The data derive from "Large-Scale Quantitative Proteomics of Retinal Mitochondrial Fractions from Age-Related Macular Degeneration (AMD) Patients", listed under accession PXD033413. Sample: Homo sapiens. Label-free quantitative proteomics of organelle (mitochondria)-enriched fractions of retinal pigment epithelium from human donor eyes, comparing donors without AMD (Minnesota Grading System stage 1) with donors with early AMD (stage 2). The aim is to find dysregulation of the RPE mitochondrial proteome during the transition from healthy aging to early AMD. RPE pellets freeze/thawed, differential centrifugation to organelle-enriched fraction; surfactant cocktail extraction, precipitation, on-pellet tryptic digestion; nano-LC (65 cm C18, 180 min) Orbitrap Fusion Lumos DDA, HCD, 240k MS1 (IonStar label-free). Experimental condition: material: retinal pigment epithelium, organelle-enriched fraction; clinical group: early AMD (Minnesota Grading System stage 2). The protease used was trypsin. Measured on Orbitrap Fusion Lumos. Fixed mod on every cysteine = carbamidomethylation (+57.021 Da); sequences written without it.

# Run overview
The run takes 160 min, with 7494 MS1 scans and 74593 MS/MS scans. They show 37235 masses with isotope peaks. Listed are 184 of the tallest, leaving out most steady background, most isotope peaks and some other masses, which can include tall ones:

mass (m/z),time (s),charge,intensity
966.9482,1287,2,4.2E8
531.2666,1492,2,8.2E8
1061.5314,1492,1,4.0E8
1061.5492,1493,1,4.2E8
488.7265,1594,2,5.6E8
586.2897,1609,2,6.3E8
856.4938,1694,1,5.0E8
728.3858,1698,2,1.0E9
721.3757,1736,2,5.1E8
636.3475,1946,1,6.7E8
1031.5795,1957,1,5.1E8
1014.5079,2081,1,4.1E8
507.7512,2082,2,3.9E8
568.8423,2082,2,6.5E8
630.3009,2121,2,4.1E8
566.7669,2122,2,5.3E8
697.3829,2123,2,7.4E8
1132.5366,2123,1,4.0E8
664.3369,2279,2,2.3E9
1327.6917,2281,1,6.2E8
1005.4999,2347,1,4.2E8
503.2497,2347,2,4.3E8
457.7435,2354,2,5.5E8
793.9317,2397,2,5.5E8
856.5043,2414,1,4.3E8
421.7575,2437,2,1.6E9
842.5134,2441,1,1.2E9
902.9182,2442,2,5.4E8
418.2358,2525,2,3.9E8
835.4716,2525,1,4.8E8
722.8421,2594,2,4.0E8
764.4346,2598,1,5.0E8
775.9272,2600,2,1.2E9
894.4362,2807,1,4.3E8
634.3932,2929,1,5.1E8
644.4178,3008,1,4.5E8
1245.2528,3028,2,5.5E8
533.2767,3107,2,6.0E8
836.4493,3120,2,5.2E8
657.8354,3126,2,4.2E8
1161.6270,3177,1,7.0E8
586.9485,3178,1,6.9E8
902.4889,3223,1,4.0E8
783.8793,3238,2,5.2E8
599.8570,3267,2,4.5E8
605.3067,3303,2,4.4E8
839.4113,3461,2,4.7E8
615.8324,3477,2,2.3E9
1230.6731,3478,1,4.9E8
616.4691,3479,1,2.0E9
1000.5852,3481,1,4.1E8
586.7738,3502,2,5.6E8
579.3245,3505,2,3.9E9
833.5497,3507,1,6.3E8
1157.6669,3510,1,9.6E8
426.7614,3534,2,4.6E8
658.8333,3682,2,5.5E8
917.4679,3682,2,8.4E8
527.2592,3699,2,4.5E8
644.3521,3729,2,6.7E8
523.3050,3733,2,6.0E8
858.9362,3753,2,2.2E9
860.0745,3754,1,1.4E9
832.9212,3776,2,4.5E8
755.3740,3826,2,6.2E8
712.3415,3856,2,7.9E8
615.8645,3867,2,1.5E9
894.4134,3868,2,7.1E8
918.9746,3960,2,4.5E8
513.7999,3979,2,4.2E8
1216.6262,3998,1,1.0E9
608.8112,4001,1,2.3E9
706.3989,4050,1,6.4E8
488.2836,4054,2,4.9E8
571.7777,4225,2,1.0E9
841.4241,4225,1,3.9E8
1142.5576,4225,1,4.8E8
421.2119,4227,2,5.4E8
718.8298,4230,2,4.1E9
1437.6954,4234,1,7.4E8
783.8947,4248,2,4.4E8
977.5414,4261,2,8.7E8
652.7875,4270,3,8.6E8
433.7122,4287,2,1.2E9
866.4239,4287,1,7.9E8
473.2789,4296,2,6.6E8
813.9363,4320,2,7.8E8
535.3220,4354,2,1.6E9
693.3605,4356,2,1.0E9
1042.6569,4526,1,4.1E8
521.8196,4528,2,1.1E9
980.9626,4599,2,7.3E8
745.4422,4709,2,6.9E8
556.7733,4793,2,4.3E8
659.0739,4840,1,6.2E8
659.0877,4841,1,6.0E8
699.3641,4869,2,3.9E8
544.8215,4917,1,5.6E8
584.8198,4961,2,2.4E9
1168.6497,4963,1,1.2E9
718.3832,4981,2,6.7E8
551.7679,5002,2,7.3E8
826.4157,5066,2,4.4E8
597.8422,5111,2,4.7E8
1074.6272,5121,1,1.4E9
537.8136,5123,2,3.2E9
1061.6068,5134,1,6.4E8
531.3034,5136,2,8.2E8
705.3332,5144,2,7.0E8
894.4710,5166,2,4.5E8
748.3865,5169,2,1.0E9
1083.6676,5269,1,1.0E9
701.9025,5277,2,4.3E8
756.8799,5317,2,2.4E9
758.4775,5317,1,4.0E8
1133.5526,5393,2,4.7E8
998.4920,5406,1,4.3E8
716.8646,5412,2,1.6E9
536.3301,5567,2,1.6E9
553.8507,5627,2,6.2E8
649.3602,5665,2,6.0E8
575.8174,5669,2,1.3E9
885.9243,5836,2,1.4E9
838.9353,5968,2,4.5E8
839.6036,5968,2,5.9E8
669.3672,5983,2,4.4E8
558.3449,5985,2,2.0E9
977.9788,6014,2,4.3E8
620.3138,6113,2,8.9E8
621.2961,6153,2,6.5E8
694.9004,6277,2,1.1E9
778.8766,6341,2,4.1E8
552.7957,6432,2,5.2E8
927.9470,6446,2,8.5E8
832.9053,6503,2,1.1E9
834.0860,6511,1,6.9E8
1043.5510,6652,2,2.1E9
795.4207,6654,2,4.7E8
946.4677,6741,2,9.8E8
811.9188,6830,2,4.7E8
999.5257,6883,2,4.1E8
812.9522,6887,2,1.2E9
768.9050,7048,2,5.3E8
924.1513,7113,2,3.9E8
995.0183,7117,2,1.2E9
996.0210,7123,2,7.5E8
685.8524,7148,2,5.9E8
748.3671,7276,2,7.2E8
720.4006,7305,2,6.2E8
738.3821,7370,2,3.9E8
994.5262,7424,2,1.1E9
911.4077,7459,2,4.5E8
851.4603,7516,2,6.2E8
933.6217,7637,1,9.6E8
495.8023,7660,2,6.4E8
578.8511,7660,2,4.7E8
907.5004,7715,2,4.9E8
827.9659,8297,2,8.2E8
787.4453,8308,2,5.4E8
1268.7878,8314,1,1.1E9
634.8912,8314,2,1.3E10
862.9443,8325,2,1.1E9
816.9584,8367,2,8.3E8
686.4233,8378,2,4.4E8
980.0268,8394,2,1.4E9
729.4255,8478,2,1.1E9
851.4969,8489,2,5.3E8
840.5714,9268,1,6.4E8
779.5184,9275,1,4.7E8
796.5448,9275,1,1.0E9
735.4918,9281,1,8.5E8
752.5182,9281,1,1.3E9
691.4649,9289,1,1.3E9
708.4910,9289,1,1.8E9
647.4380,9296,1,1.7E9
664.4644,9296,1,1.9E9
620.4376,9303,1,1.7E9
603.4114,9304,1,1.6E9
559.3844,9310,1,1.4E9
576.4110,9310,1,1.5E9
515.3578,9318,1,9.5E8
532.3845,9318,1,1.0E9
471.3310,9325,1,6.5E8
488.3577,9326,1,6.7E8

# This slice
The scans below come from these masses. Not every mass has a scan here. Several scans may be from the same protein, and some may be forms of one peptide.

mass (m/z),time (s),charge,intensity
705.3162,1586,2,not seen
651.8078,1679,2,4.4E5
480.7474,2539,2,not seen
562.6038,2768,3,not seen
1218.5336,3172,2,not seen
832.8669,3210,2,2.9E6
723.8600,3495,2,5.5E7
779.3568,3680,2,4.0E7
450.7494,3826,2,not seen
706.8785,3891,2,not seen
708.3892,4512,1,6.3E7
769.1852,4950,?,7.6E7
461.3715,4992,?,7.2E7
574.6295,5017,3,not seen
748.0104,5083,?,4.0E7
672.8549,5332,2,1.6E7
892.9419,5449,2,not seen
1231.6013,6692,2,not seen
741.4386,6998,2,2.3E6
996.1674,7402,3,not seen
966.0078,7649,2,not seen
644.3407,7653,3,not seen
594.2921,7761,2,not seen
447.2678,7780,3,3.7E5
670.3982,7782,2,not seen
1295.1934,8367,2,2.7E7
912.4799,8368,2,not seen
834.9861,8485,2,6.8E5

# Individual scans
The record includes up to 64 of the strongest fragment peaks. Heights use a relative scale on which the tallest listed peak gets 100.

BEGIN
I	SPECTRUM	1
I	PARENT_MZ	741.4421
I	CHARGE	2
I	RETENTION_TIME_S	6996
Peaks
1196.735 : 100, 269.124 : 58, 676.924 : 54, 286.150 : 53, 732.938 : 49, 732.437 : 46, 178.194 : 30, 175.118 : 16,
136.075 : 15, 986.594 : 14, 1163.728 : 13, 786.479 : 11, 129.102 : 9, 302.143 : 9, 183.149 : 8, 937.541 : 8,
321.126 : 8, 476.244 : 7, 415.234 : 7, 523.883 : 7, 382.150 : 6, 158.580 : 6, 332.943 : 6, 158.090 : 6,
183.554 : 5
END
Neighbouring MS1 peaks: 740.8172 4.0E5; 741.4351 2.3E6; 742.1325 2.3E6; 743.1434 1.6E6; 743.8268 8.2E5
Peptide matches: {"ERPLSLLQLLGSR": 0.99}
Source protein: Solute carrier family 2, facilitated glucose transporter member 4 (SLC2A4, P14672)
Peak labels:
- y1-NH3+, 158.090
- y1+, 175.118
- b2-NH3+, 269.124
- b2+, 286.150
- y3-NH3+, 302.143
- y4-NH3+, 415.234
- y12++, 676.924
- precursor-H2O++, 732.437
- precursor-NH3++, 732.938
- y7+, 786.479
- b8+, 937.541
- y9+, 986.594
- b10+, 1163.728
- y11+, 1196.735

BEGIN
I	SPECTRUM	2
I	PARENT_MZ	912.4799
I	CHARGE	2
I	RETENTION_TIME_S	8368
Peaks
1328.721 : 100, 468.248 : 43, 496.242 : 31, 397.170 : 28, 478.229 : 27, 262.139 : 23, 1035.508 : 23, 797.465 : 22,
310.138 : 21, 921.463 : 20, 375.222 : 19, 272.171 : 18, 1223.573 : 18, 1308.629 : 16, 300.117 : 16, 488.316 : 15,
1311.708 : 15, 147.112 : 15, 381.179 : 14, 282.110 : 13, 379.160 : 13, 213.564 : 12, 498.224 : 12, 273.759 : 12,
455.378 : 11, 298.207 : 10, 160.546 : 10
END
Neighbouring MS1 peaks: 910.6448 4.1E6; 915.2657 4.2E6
Peptide matches: {"PPDSVPSLQNMGLLLDK": 0.99}
Source protein: Pre-B-cell leukemia transcription factor-interacting protein 1 (PBXIP1, Q96AQ6)
Peak labels:
- y1+, 147.112
- y2+, 262.139
- internal PDS-H2O, 282.110
- internal PDS, 300.117
- b3+, 310.138
- y3+, 375.222
- b4-H2O+, 379.160
- b4+, 397.170
- a5+, 468.248
- b5-H2O+, 478.229
- b5+, 496.242
- b9+, 921.463
- b10+, 1035.508
- b12+, 1223.573
- y12-NH3+, 1311.708
- y12+, 1328.721

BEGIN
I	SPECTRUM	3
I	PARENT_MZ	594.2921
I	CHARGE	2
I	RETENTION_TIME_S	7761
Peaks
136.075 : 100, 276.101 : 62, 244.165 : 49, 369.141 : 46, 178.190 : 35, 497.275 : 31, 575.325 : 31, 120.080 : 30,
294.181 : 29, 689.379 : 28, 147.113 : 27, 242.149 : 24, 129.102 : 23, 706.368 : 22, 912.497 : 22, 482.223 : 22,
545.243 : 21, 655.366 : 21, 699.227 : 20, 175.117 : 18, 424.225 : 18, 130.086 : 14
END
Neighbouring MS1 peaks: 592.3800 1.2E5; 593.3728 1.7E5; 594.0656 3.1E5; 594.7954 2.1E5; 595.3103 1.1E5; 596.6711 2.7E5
Peptide matches: {"[Gln->pyro-Glu]-QEQLMSLMPK": 0.99}
Source protein: Transmembrane protein 59 (TMEM59, Q9BXS4)
Peak labels:
- y1-H2O+, 129.102
- y1-NH3+, 130.086
- y1+, 147.113
- y2+, 244.165
- b3+, 369.141
- b4+, 482.223
- y5+, 575.325
- y6+, 706.368

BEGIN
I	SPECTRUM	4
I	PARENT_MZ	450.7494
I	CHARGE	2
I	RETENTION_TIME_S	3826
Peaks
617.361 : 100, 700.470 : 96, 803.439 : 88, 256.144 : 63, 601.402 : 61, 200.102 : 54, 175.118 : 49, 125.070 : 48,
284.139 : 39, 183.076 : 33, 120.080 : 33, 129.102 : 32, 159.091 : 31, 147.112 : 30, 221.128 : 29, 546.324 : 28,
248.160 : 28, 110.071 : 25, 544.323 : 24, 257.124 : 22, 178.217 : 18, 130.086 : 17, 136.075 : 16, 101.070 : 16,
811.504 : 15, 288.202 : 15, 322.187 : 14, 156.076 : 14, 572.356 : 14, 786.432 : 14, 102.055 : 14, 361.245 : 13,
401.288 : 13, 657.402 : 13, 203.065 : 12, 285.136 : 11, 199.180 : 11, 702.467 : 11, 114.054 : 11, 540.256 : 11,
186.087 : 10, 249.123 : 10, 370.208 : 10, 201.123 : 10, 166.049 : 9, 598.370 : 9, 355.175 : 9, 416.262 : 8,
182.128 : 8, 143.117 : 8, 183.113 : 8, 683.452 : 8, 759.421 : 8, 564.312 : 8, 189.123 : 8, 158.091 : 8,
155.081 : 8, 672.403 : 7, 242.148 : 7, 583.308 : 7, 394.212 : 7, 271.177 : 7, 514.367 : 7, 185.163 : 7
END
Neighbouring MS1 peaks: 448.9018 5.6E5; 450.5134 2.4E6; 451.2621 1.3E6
Peptide matches: {"PWAGQLTK": 0.99}
Source protein: Pre-B-cell leukemia transcription factor-interacting protein 1 (PBXIP1, Q96AQ6)
Peak labels:
- imm Q, 101.070
- y1-H2O+, 129.102
- y1-NH3+, 130.086
- y1+, 147.112
- imm W, 159.091
- y2+, 248.160
- a2+, 256.144
- internal AGQ, 257.124
- b2+, 284.139
- b3+, 355.175
- y3+, 361.245
- internal AGQL, 370.208
- b5+, 540.256
- y5+, 546.324
- y6+, 617.361
- y7+, 803.439

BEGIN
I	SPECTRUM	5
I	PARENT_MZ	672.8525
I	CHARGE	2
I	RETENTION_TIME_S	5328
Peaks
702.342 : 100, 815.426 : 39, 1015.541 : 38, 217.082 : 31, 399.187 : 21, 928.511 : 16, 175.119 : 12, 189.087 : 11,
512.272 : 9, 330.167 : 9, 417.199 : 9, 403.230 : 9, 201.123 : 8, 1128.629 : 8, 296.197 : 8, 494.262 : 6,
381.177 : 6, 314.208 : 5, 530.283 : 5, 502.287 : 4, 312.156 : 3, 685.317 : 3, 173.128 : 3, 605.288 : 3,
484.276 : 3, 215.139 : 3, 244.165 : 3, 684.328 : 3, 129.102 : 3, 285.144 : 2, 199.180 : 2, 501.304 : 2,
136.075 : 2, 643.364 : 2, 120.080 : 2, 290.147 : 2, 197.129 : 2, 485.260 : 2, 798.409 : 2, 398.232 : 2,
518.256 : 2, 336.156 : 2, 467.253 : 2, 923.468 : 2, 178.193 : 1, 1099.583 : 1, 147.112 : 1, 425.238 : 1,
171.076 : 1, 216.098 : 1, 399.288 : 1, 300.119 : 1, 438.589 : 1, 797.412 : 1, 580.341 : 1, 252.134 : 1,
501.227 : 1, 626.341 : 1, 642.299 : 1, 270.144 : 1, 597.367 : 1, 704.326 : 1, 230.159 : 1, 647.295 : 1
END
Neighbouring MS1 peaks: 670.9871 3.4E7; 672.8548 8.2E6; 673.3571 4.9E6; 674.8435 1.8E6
Peptide matches: {"SEISLLPSDIDR": 0.99}
Source protein: Glycerol-3-phosphate dehydrogenase, mitochondrial (GPD2, P43304)
Peak labels:
- internal IS-CO, 173.128
- y1+, 175.119
- a2+, 189.087
- internal IS, 201.123
- b2+, 217.082
- y2+, 290.147
- internal ISL-H2O, 296.197
- internal PSD, 300.119
- b3-H2O+, 312.156
- internal ISL, 314.208
- b3+, 330.167
- b4-H2O+, 399.187
- y3+, 403.230
- b4+, 417.199
- y4-NH3+, 501.227
- a5+, 502.287
- b5-H2O+, 512.272
- y4+, 518.256
- b5+, 530.283
- y5+, 605.288
- b6+, 643.364
- y6-H2O+, 684.328
- y6-NH3+, 685.317
- y6+, 702.342
- y7-H2O+, 797.412
- y7-NH3+, 798.409
- y7+, 815.426
- y8+, 928.511
- y9+, 1015.541
- y10+, 1128.629

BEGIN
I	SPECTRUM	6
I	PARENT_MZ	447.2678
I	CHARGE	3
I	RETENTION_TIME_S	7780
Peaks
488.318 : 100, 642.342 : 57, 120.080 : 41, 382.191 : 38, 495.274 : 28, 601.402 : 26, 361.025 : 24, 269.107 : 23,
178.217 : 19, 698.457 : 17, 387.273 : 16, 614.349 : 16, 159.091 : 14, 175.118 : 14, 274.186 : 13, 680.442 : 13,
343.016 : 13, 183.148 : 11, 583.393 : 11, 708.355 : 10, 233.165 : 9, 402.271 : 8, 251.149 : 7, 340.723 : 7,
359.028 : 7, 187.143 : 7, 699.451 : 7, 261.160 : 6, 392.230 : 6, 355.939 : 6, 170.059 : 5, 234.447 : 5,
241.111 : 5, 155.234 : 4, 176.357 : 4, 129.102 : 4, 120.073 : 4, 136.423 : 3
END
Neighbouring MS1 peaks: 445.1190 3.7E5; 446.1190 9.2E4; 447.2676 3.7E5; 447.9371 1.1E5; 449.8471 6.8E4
Peptide matches: {"MHLLFPLTLVR": 0.99}
Source protein: Transmembrane protein 59 (TMEM59, Q9BXS4)
Peak labels:
- imm F, 120.080
- y1+, 175.118
- internal LF-CO, 233.165
- a2+, 241.111
- internal HL, 251.149
- internal LF, 261.160
- b2+, 269.107
- y2+, 274.186
- y6-H2O++, 340.723
- b3+, 382.191
- y3+, 387.273
- y4+, 488.318
- b4+, 495.274
- y5-H2O+, 583.393
- y5+, 601.402
- a5+, 614.349
- b5+, 642.342
- y6-H2O+, 680.442
- y6+, 698.457

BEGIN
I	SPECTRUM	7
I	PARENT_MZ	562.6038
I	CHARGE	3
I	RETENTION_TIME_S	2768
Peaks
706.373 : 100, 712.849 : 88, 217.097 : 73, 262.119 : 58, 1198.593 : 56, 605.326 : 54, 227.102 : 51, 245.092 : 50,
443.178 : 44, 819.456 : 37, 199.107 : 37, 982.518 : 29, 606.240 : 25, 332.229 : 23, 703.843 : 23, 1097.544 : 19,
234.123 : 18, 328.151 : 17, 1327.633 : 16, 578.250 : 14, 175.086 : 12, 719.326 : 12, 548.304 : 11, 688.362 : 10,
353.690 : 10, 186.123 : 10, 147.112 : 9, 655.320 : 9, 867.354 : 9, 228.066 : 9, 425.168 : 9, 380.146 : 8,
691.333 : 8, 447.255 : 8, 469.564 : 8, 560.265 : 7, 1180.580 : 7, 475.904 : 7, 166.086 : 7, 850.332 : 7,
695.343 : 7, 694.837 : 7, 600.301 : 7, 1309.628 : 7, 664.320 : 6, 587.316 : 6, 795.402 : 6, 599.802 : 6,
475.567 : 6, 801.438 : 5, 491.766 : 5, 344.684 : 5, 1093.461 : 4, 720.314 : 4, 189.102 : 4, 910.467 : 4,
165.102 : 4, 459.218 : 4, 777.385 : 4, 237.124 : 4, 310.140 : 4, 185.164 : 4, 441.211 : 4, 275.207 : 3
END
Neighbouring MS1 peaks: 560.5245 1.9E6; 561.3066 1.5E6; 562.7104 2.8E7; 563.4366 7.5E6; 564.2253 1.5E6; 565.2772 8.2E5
Peptide matches: {"FNPETDYLTGTDGKK": 0.99}
Source protein: Aconitate hydratase, mitochondrial (ACO2, Q99798)
Peak labels:
- y1+, 147.112
- internal GK, 186.123
- internal PE-CO, 199.107
- internal PE, 227.102
- a2+, 234.123
- b2-NH3+, 245.092
- b2+, 262.119
- y2+, 275.207
- internal PET-H2O, 310.140
- internal PET, 328.151
- y3+, 332.229
- y7-H2O++, 344.684
- y7++, 353.690
- internal TDY, 380.146
- internal PETD, 443.178
- y4+, 447.255
- y13+++, 475.567
- y13+++ 13C, 475.904
- y9++, 491.766
- y5+, 548.304
- y6-H2O+, 587.316
- y11++, 599.802
- y11++ 13C, 600.301
- y6+, 605.326
- internal PETDY, 606.240
- y12-H2O++, 655.320
- y12++, 664.320
- y7-H2O+, 688.362
- y13-H2O++, 703.843
- y7+, 706.373
- y13++, 712.849
- internal PETDYL, 719.326
- y8-H2O+, 801.438
- y8+, 819.456
- b7-NH3+, 850.332
- b7+, 867.354
- y9+, 982.518
- y10+, 1097.544
- y11-H2O+, 1180.580
- y11+, 1198.593
- y12-H2O+, 1309.628
- y12+, 1327.633

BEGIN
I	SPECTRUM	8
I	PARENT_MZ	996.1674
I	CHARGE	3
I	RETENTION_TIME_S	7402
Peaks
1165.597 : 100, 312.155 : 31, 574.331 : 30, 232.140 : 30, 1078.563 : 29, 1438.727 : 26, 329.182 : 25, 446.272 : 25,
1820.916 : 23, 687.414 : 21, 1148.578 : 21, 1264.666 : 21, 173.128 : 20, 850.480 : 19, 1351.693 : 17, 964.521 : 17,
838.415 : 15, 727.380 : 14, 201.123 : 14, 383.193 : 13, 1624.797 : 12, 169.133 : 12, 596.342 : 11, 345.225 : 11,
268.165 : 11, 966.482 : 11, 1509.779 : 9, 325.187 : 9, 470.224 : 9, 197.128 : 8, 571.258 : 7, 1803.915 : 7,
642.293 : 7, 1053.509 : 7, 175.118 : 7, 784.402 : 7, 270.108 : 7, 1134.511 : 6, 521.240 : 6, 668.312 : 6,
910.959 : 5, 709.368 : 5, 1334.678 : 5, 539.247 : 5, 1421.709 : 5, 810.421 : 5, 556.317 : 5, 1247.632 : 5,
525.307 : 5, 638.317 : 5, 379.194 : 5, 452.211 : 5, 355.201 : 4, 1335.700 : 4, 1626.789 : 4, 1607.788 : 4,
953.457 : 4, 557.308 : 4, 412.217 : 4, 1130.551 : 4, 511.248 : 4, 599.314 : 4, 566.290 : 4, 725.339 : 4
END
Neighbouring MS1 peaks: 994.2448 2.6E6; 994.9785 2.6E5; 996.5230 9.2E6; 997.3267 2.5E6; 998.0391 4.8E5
Peptide matches: {"TVQPVAMGPDGLPVDASSVSNNYIQTLGR": 0.99}
Source protein: Catenin delta-1 (CTNND1, O60716)
Peak labels:
- internal PV-CO, 169.133
- a2+, 173.128
- y1+, 175.118
- internal PV, 197.128
- b2+, 201.123
- y2+, 232.140
- internal PVA, 268.165
- internal GPD, 270.108
- b3-NH3+, 312.155
- internal VQP, 325.187
- b3+, 329.182
- y3+, 345.225
- internal PDGL, 383.193
- y4+, 446.272
- internal PVDAS, 470.224
- b5+, 525.307
- y5-H2O+, 556.317
- y5-NH3+, 557.308
- y5+, 574.331
- b6+, 596.342
- y6+, 687.414
- b7-H2O+, 709.368
- b7+, 727.380
- b8+, 784.402
- y7+, 850.480
- y17++, 910.959
- y8+, 964.521
- b11+, 1053.509
- y9+, 1078.563
- b12-H2O+, 1148.578
- y10+, 1165.597
- y11-NH3+, 1247.632
- y11+, 1264.666
- y12-NH3+, 1334.678
- y12+, 1351.693
- y13-NH3+, 1421.709
- y13+, 1438.727
- y14+, 1509.779
- y15+, 1624.797
- y17+, 1820.916

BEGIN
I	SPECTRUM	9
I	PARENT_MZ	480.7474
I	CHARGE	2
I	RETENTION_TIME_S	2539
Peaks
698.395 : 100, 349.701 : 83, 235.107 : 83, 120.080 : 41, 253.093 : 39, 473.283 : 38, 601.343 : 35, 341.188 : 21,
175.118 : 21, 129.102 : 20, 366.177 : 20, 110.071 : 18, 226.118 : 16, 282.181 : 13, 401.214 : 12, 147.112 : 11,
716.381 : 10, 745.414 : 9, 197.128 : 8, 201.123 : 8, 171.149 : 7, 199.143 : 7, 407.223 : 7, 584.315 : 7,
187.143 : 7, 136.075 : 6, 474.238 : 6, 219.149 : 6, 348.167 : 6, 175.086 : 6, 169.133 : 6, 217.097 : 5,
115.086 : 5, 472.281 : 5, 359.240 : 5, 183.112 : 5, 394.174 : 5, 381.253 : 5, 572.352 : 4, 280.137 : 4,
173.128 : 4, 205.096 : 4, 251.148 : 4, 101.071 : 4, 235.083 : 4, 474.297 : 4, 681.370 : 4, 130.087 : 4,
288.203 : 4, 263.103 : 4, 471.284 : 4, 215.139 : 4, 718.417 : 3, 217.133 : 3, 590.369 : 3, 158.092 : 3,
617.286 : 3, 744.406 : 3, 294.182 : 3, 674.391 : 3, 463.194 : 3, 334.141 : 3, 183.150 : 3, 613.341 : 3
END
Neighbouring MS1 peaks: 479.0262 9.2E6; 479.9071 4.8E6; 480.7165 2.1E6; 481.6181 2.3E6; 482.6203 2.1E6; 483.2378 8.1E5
Peptide matches: {"DFPQNAIR": 0.99}
Source protein: Thioredoxin-related transmembrane protein 1 (TMX1, Q9H3N1)
Peak labels:
- imm Q, 101.071
- imm F, 120.080
- y1-NH3+, 158.092
- y1+, 175.118
- internal PQ, 226.118
- a2+, 235.107
- b2+, 263.103
- y2+, 288.203
- y6-NH3++, 341.188
- y6++, 349.701
- y3+, 359.240
- y4+, 473.283
- y5-NH3+, 584.315
- y5+, 601.343
- y6-NH3+, 681.370
- y6+, 698.395

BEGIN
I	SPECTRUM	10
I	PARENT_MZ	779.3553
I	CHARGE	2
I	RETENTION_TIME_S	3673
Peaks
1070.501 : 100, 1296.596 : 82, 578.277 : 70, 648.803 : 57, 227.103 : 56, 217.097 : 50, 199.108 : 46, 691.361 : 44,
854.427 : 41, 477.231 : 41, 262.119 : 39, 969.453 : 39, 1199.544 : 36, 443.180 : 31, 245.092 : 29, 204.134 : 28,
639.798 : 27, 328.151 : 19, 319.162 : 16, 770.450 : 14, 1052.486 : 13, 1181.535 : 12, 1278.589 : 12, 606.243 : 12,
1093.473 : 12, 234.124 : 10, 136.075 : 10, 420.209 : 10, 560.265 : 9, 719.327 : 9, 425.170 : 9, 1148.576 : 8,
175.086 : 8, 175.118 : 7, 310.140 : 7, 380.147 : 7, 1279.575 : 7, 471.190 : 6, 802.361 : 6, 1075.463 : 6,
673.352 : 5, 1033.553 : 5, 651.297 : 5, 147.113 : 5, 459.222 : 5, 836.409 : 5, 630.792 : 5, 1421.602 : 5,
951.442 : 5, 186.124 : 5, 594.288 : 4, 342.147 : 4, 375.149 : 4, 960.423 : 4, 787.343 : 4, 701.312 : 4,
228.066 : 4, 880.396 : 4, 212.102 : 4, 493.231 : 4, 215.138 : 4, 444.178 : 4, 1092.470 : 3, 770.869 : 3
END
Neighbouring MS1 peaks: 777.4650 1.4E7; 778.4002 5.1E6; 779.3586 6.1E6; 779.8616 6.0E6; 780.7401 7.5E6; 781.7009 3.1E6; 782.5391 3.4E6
Against scan 7, the neutral mass is about 128.09 Da lighter. Recurring here: scan 7's b2+ and y1+. Shifted by that mass: that scan's y3+ to 204.134 (y2+ here), y4+ to 319.162 (y3+ here), y5+ to 420.209 (y4+ here), y6+ to 477.231 (y5+ here), y7+ to 578.277 (y6+ here).
Peptide matches: {"FNPETDYLTGTDGK": 0.99}
Source protein: Aconitate hydratase, mitochondrial (ACO2, Q99798)
Peak labels:
- imm Y, 136.075
- y1+, 147.113
- y2-H2O+, 186.124
- internal PE-CO, 199.108
- y2+, 204.134
- internal NP, 212.102
- internal LT, 215.138
- internal PE, 227.103
- a2+, 234.124
- b2-NH3+, 245.092
- b2+, 262.119
- internal PET-H2O, 310.140
- y3+, 319.162
- internal PET, 328.151
- b3-NH3+, 342.147
- internal TGTD, 375.149
- internal TDY, 380.147
- y4+, 420.209
- internal PETD, 443.180
- y5-H2O+, 459.222
- b4-NH3+, 471.190
- y5+, 477.231
- internal TDYL, 493.231
- y6-H2O+, 560.265
- y6+, 578.277
- internal PETDY, 606.243
- y12-H2O++, 639.798
- y12++, 648.803
- y7-H2O+, 673.352
- y7+, 691.361
- internal PETDYL, 719.327
- y8-H2O+, 836.409
- y8+, 854.427
- y9-H2O+, 951.442
- y9+, 969.453
- y10-H2O+, 1052.486
- y10+, 1070.501
- y11-H2O+, 1181.535
- y11+, 1199.544
- y12-H2O+, 1278.589
- y12-NH3+, 1279.575
- y12+, 1296.596

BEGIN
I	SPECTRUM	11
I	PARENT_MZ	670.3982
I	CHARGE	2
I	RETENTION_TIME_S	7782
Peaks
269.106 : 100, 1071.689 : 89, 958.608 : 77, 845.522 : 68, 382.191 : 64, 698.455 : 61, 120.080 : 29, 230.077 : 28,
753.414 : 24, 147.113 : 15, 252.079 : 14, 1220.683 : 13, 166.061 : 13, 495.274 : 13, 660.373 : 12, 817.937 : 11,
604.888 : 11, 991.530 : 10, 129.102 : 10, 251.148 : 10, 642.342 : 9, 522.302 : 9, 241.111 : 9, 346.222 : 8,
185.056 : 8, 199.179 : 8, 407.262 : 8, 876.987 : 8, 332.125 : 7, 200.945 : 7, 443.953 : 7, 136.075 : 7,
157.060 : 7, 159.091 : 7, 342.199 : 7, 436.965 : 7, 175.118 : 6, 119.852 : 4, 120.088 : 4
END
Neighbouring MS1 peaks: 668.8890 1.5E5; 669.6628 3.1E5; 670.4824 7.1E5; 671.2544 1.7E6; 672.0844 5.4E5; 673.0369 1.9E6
Same neutral mass as scan 6, at another charge and at about the same time. The peaks in common include scan 6's b2+, b3+, b4+, b5+, y1+ and y6+.
Peptide matches: {"MHLLFPLTLVR": 0.99}
Source protein: Transmembrane protein 59 (TMEM59, Q9BXS4)
Peak labels:
- imm F, 120.080
- y1+, 175.118
- a2+, 241.111
- internal HL, 251.148
- b2+, 269.106
- b3+, 382.191
- b4+, 495.274
- b5+, 642.342
- y6+, 698.455
- y7+, 845.522
- y8+, 958.608
- y9+, 1071.689

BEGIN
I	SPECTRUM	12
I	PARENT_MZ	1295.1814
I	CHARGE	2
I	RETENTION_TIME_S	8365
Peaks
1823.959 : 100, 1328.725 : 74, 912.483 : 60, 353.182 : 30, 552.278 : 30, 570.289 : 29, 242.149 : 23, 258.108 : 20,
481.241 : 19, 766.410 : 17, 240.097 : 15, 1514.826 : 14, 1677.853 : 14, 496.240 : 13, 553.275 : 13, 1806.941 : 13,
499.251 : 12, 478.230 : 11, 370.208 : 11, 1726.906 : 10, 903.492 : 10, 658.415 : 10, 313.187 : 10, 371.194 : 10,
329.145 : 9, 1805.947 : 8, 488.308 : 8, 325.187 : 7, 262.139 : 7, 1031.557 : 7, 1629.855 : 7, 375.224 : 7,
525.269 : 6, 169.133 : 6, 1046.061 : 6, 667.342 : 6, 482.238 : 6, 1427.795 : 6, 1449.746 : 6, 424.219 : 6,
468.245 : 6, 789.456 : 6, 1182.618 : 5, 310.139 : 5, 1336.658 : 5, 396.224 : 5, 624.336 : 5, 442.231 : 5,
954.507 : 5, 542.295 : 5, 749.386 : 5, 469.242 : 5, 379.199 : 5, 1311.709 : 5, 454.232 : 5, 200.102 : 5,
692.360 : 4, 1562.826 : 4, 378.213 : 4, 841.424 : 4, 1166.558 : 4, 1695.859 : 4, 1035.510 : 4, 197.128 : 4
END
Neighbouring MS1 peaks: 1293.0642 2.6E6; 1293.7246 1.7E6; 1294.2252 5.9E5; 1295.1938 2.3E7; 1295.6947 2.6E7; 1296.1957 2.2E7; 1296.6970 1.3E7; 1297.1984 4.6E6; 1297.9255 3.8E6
Against scan 2, this peptide measures about 765.40 Da heavier. The peaks in common include scan 2's y2+, y3+ and y12+.
Peptide matches: {"EQLQAPVPPDSVPSLQNMGLLLDK": 0.99}
Source protein: Pre-B-cell leukemia transcription factor-interacting protein 1 (PBXIP1, Q96AQ6)
Peak labels:
- internal PV-CO, 169.133
- internal PV, 197.128
- internal QA, 200.102
- b2-H2O+, 240.097
- internal QL, 242.149
- b2+, 258.108
- y2+, 262.139
- internal PPD, 310.139
- internal LQA, 313.187
- b3-H2O+, 353.182
- internal QLQ, 370.208
- b3+, 371.194
- y3+, 375.224
- internal QAPV, 396.224
- b4-H2O+, 481.241
- y4+, 488.308
- internal PPDSV, 496.240
- b4+, 499.251
- a5+, 542.295
- b5-H2O+, 552.278
- b5+, 570.289
- y6+, 658.415
- b6+, 667.342
- b7-NH3+, 749.386
- b7+, 766.410
- y7+, 789.456
- y8+, 903.492
- y17++, 912.483
- y9+, 1031.557
- y20++, 1046.061
- y12-NH3+, 1311.709
- y12+, 1328.725
- y13+, 1427.795
- y14+, 1514.826
- y15+, 1629.855
- y16+, 1726.906
- y17-H2O+, 1805.947
- y17-NH3+, 1806.941
- y17+, 1823.959

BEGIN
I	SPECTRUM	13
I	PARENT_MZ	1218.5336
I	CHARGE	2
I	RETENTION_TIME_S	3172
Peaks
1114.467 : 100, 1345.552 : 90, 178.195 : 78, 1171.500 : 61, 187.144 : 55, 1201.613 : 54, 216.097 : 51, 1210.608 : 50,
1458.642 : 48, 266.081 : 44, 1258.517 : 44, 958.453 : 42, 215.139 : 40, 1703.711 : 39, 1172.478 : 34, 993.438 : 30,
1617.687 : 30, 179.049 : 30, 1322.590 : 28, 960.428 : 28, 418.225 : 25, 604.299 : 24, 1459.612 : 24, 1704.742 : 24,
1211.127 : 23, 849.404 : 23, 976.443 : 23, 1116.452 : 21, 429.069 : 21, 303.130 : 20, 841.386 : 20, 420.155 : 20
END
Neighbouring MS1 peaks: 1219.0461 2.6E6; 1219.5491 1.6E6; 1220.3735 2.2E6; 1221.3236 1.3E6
Peptide matches: {"TLSQSSESGTLSSGPPGHTMEVSC": 0.90}
Source protein: Protein NDRG2 (NDRG2, Q9UN36)
Peak labels:
- y1+, 179.049
- a2+, 187.144
- b2+, 215.139
- internal SQ, 216.097
- y2+, 266.081
- internal SQS, 303.130
- b6+, 604.299
- y19++, 960.428
- y10+, 1114.467
- y11+, 1171.500
- y12+, 1258.517
- b14+, 1322.590
- y13+, 1345.552
- y14+, 1458.642
- y17+, 1703.711

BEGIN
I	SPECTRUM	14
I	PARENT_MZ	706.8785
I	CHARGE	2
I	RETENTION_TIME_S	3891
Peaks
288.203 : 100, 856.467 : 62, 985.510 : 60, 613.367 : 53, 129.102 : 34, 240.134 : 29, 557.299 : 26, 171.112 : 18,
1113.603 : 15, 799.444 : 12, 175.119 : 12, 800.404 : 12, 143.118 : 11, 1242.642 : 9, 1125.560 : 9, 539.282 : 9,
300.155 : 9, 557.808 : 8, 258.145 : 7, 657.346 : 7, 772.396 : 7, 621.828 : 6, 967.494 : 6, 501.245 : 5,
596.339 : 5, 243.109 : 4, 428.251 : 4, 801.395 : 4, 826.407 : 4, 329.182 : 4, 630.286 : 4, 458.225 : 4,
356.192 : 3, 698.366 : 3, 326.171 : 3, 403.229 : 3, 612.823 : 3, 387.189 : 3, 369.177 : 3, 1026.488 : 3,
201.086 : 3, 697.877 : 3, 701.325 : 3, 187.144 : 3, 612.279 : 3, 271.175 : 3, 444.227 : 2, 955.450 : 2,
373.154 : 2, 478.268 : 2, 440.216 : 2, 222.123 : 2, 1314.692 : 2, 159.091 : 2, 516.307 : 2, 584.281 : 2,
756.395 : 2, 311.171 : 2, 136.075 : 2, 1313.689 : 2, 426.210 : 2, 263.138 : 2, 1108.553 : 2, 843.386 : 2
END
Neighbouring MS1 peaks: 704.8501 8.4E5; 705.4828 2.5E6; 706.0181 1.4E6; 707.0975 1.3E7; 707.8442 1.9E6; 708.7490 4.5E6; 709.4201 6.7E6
Peptide matches: {"VAEKEGWPLDIR": 0.99}
Source protein: Aconitate hydratase, mitochondrial (ACO2, Q99798)
Peak labels:
- a2+, 143.118
- imm W, 159.091
- b2+, 171.112
- y1+, 175.119
- internal AE, 201.086
- internal EK-H2O, 240.134
- internal EK, 258.145
- y2-NH3+, 271.175
- y2+, 288.203
- b3+, 300.155
- internal AEK-H2O, 311.171
- internal PLD, 326.171
- internal AEK, 329.182
- internal EKE-H2O, 369.177
- internal EGW, 373.154
- internal EKE, 387.189
- y3+, 403.229
- b4+, 428.251
- b8-H2O++, 440.216
- internal AEKE, 458.225
- internal KEGW, 501.245
- b5-H2O+, 539.282
- b5+, 557.299
- y5-NH3+, 596.339
- y10-H2O++, 612.823
- y5+, 613.367
- y10++, 621.828
- y11++, 657.346
- precursor-H2O++, 697.877
- precursor-NH3++, 698.366
- y6+, 799.444
- y7+, 856.467
- y8-H2O+, 967.494
- y8+, 985.510
- y9+, 1113.603
- b10+, 1125.560
- y10+, 1242.642
- y11+, 1313.689
- y11+ 13C, 1314.692

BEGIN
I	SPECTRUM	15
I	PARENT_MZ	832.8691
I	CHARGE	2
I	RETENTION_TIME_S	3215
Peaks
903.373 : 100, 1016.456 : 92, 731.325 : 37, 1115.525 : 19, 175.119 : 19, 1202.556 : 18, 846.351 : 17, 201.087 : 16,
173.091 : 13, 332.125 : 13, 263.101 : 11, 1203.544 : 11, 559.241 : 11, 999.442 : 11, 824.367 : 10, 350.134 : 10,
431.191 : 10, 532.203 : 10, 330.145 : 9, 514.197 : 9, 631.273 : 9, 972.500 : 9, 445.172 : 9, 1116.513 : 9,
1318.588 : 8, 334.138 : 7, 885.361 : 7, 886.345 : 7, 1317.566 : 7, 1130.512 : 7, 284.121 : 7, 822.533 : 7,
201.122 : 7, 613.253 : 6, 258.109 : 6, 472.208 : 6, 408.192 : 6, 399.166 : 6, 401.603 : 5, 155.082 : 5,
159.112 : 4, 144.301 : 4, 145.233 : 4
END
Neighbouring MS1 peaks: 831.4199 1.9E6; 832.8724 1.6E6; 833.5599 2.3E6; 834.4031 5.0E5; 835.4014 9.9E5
Peptide matches: {"EAFDSVLGDTASCHR": 0.99}
Source protein: Transmembrane protein 59 (TMEM59, Q9BXS4)
Peak labels:
- a2+, 173.091
- y1+, 175.119
- b2+, 201.087
- internal FD, 263.101
- b3-H2O+, 330.145
- internal FDS-H2O, 332.125
- internal AFD, 334.138
- internal FDS, 350.134
- b4-H2O+, 445.172
- y3+, 472.208
- b5-H2O+, 532.203
- y4+, 559.241
- y5-NH3+, 613.253
- b6-H2O+, 631.273
- y6+, 731.325
- y7+, 846.351
- y8-H2O+, 885.361
- y8-NH3+, 886.345
- y8+, 903.373
- y9+, 1016.456
- y10+, 1115.525
- y11+, 1202.556

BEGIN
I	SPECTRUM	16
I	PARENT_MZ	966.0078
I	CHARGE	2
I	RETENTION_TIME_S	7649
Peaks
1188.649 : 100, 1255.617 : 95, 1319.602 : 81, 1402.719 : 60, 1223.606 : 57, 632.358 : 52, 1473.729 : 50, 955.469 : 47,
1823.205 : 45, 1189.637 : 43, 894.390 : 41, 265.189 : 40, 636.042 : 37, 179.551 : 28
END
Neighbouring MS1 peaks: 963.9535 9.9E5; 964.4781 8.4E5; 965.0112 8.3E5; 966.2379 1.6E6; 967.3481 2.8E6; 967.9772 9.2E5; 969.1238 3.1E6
Peptide matches: {"LTGWADVSGVLAELKDEK": 0.60}
Source protein: Solute carrier family 2, facilitated glucose transporter member 4 (SLC2A4, P14672), if the peptide is right
Peak labels:
- y5+, 632.358
- y11+, 1188.649
- y13+, 1402.719

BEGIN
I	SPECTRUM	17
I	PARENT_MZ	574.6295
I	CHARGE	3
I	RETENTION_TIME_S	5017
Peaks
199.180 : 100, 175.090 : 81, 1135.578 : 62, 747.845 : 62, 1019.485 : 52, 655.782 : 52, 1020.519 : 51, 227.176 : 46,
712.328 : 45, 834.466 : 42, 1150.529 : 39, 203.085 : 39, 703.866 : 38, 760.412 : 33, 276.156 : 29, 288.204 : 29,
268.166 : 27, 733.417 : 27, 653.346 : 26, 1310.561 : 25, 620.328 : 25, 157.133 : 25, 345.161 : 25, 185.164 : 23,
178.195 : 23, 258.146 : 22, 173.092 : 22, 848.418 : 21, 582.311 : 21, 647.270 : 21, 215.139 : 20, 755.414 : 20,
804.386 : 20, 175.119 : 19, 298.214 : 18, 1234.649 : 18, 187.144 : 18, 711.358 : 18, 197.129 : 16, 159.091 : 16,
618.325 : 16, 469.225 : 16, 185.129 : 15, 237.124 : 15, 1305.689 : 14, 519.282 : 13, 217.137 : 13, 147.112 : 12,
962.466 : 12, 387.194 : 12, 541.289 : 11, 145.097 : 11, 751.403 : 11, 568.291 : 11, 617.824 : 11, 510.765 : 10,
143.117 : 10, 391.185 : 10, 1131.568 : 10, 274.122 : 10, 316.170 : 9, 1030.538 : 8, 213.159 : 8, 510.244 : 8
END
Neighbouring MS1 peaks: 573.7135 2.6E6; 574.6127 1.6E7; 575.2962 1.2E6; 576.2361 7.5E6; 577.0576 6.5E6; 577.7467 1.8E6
Peptide matches: {"AMLTAVDWTLTKDEK": 0.99}
Source protein: Endoplasmic reticulum transmembrane helix translocase (ATP13A1, Q9HD20)
Peak labels:
- y1+, 147.112
- imm W, 159.091
- a2+, 175.090
- b2+, 203.085
- y2-H2O+, 258.146
- y2+, 276.156
- b3+, 316.170
- internal TAVD, 387.194
- y3+, 391.185
- y8++, 510.765
- y4+, 519.282
- y9++, 568.291
- y10++, 617.824
- y10++ 13C, 618.325
- y5+, 620.328
- y11++, 653.346
- y12++, 703.866
- y6+, 733.417
- y13-H2O++, 751.403
- y13++, 760.412
- y7+, 834.466
- y8+, 1020.519
- y9+, 1135.578
- y10+, 1234.649
- y11+, 1305.689
Another precursor seems to contribute: ILALCMGNHELYMR (3+), giving y1+ 175.119, b2+ 227.176, b3+ 298.214, y3+ 469.225, y4+ 582.311, y5+ 711.358, y6+ 848.418, y8+ 1019.485, y9+ 1150.529, y10+ 1310.561

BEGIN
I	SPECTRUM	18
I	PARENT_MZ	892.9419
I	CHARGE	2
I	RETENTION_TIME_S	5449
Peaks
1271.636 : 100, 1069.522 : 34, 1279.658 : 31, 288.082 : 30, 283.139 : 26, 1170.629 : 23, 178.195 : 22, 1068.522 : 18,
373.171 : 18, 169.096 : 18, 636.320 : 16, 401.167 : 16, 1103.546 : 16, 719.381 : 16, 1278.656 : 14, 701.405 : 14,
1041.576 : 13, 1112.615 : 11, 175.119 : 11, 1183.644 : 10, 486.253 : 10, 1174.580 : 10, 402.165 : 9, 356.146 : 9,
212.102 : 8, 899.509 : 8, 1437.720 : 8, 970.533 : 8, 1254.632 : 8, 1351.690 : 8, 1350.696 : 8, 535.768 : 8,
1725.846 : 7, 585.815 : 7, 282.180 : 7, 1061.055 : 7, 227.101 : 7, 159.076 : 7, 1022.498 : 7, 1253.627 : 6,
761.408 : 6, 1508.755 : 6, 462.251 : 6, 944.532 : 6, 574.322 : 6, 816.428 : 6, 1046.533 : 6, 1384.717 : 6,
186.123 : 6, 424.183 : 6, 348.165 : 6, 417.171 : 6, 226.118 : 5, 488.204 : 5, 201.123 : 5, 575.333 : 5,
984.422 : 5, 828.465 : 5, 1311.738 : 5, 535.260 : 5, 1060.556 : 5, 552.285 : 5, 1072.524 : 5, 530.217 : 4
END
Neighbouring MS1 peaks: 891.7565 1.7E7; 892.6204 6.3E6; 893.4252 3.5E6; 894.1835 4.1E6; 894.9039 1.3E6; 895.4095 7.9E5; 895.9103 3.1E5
Peptide matches: {"GDDLLPAGTEDYIHIR": 0.99}
Source protein: Eukaryotic translation initiation factor 1 (EIF1, P41567) (or a close relative)
Peak labels:
- y1+, 175.119
- internal PAG, 226.118
- internal LPA, 282.180
- b3+, 288.082
- a4+, 373.171
- b4+, 401.167
- y11++, 636.320
- y5+, 701.405
- y6+, 816.428
- y8+, 1046.533
- y9+, 1103.546
- y10+, 1174.580
- y11-H2O+, 1253.627
- y11-H2O+ 13C, 1254.632
- y11+, 1271.636
- y12+, 1384.717

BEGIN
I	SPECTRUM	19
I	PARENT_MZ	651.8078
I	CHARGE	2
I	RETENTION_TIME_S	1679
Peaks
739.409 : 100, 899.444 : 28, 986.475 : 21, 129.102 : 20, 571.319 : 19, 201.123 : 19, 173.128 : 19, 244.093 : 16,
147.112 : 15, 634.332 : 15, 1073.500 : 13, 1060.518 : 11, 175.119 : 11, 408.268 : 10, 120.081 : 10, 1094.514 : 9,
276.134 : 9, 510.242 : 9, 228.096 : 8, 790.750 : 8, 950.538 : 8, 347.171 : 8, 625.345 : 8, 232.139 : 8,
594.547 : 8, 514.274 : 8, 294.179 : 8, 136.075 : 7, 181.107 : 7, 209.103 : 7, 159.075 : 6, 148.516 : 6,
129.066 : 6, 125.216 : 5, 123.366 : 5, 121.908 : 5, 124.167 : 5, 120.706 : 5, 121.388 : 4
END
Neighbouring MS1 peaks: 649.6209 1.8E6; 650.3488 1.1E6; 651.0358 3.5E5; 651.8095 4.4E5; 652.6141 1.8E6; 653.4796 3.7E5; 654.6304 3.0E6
Peptide matches: {"ASASSCPAPLEGR": 0.99}
Source protein: Neuron navigator 3 (NAV3, Q8IVL0)
Peak labels:
- b2+, 159.075
- y1+, 175.119
- y2+, 232.139
- y5+, 571.319
- y7+, 739.409
- y8+, 899.444
- y9+, 986.475
- y10+, 1073.500

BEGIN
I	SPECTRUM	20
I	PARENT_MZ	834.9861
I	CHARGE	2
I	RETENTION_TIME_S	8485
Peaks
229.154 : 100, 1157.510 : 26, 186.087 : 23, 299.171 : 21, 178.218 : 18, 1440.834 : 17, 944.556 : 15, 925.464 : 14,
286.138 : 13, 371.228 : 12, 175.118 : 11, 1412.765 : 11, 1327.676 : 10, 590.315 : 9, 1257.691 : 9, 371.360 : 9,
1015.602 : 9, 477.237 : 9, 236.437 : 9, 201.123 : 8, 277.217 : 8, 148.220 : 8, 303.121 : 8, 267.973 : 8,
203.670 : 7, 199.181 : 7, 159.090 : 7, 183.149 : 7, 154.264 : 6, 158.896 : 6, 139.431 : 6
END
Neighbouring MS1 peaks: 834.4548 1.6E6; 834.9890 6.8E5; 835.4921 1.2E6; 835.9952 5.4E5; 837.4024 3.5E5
Peptide matches: {"ANLLEIAPHLSAPLPI": 0.90}
Source protein: Glycerol-3-phosphate dehydrogenase, mitochondrial (GPD2, P43304)
Peak labels:
- b2+, 186.087
- internal LS, 201.123
- y2+, 229.154
- b3+, 299.171
- y9+, 944.556
- y10+, 1015.602
- b14+, 1440.834

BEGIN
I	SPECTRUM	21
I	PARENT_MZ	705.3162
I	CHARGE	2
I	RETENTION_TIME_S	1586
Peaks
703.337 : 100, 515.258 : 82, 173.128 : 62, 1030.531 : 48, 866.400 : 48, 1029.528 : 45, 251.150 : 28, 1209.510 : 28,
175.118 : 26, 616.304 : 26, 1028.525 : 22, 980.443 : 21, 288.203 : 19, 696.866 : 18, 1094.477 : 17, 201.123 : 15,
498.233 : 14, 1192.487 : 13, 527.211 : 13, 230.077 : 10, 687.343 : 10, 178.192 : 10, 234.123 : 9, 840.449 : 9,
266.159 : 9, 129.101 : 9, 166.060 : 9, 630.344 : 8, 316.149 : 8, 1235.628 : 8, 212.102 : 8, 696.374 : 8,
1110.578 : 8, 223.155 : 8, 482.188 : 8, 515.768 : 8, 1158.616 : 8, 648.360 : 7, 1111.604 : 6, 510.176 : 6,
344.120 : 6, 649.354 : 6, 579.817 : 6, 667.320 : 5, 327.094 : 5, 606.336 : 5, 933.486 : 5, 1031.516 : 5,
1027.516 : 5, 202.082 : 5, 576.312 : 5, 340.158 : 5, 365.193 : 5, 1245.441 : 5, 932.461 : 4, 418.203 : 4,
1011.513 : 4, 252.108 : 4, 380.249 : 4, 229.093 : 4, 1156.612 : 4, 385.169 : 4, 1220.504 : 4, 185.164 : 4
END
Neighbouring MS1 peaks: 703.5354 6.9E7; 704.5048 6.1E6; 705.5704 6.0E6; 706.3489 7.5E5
Peptide matches: {"SLDNNYSTPNER": 0.99}
Source protein: Catenin delta-1 (CTNND1, O60716)
Peak labels:
- a2+, 173.128
- y1+, 175.118
- b2+, 201.123
- internal DN-CO, 202.082
- internal PN, 212.102
- internal NN, 229.093
- internal DN, 230.077
- b3+, 316.149
- internal DNN, 344.120
- y3+, 418.203
- y4-NH3+, 498.233
- y4+, 515.258
- b5-NH3+, 527.211
- y5+, 616.304
- y6+, 703.337
- y7+, 866.400
- y8+, 980.443
- y9+, 1094.477
- y10-NH3+, 1192.487
- y10+, 1209.510

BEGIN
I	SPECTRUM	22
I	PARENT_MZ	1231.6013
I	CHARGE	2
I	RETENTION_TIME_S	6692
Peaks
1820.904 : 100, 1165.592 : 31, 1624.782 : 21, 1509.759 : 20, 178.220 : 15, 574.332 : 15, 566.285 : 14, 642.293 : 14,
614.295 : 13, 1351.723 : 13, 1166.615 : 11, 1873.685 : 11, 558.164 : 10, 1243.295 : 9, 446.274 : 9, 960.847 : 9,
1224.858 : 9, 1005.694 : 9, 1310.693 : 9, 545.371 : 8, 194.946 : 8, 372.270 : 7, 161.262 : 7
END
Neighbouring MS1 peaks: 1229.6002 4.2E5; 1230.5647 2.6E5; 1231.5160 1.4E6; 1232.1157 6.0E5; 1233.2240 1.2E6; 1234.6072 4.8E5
Against scan 8, this peptide measures about 524.29 Da lighter. Recurring here: that scan's y4+, y5+, y10+, y14+, y15+ and y17+.
Peptide matches: {"AMGPDGLPVDASSVSNNYIQTLGR": 0.90}
Source protein: Catenin delta-1 (CTNND1, O60716)
Peak labels:
- y4+, 446.274
- y5+, 574.332
- a7+, 614.295
- b7+, 642.293
- y10+, 1165.592
- y12+, 1351.723
- y14+, 1509.759
- y15+, 1624.782
- y17+, 1820.904

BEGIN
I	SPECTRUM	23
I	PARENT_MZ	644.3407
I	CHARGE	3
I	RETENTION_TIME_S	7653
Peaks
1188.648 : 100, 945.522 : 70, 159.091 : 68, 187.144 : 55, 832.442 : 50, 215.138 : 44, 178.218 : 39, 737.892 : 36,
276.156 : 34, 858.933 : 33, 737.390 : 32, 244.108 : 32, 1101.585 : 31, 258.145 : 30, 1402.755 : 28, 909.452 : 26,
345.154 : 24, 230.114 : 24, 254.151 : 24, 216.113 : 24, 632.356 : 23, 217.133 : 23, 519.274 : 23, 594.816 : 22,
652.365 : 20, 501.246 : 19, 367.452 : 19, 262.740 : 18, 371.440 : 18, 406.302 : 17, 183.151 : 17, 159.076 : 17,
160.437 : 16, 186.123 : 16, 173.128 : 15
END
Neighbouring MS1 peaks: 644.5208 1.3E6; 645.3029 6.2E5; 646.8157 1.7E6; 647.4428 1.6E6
Peptide matches: {"LTGWADVSGVLAELKDEK": 0.99}
Source protein: Solute carrier family 2, facilitated glucose transporter member 4 (SLC2A4, P14672)
Peak labels:
- internal TG, 159.076
- imm W, 159.091
- a2+, 187.144
- b2+, 215.138
- internal GW-CO, 216.113
- internal GW, 244.108
- b3-H2O+, 254.151
- y2-H2O+, 258.145
- y2+, 276.156
- internal TGW, 345.154
- y4+, 519.274
- y11++, 594.816
- y5+, 632.356
- y14++, 737.390
- y14++ 13C, 737.892
- y7+, 832.442
- y16++, 858.933
- y17++, 909.452
- y8+, 945.522
- y11+, 1188.648
- y13+, 1402.755

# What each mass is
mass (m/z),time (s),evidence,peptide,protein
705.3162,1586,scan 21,SLDNNYSTPNER,CTNND1
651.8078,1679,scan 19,ASASSCPAPLEGR,NAV3
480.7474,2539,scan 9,DFPQNAIR,TMX1
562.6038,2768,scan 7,FNPETDYLTGTDGKK,ACO2
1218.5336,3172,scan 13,TLSQSSESGTLSSGPPGHTMEVSC,NDRG2
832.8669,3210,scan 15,EAFDSVLGDTASCHR,TMEM59
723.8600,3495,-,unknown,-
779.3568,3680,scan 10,FNPETDYLTGTDGK,ACO2
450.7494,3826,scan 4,PWAGQLTK,PBXIP1
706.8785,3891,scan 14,VAEKEGWPLDIR,ACO2
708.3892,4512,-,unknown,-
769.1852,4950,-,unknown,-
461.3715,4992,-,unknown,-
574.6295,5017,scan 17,AMLTAVDWTLTKDEK,ATP13A1
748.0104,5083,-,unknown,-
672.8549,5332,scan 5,SEISLLPSDIDR,GPD2
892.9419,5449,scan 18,GDDLLPAGTEDYIHIR,EIF1 (or a close relative)
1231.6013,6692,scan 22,AMGPDGLPVDASSVSNNYIQTLGR,CTNND1
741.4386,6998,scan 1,ERPLSLLQLLGSR,SLC2A4
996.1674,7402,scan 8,TVQPVAMGPDGLPVDASSVSNNYIQTLGR,CTNND1
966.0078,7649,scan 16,LTGWADVSGVLAELKDEK (uncertain),"SLC2A4, if the peptide is right"
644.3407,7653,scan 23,LTGWADVSGVLAELKDEK,SLC2A4
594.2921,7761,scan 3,[Gln->pyro-Glu]-QEQLMSLMPK,TMEM59
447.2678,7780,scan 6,MHLLFPLTLVR,TMEM59
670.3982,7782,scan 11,MHLLFPLTLVR,TMEM59
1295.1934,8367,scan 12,EQLQAPVPPDSVPSLQNMGLLLDK,PBXIP1
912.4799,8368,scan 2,PPDSVPSLQNMGLLLDK,PBXIP1
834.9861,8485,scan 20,ANLLEIAPHLSAPLPI,GPD2

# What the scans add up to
- Scans 1 and 23: 2 peptides of Solute carrier family 2, facilitated glucose transporter member 4 (SLC2A4, P14672). These scans cover residues 247-264 and 270-282 of its 509 residues. Scan 16 may belong here too.
- Scans 2, 4 and 12: 3 peptides of Pre-B-cell leukemia transcription factor-interacting protein 1 (PBXIP1, Q96AQ6). These scans cover residues 251-274 and 627-634 of its 731 residues.
- Scans 3, 6, 11 and 15: 3 peptides of Transmembrane protein 59 (TMEM59, Q9BXS4). These scans cover residues 36-50 and 128-148 of its 323 residues.
- Scans 5 and 20: 2 peptides of Glycerol-3-phosphate dehydrogenase, mitochondrial (GPD2, P43304). These scans cover residues 145-160 and 616-627 of its 727 residues.
- Scans 7, 10 and 14: 3 peptides of Aconitate hydratase, mitochondrial (ACO2, Q99798). These scans cover residues 367-378 and 507-521 of its 780 residues.
- Scans 8, 21 and 22: 3 peptides of Catenin delta-1 (CTNND1, O60716). These scans cover residues 152-180 and 899-910 of its 968 residues.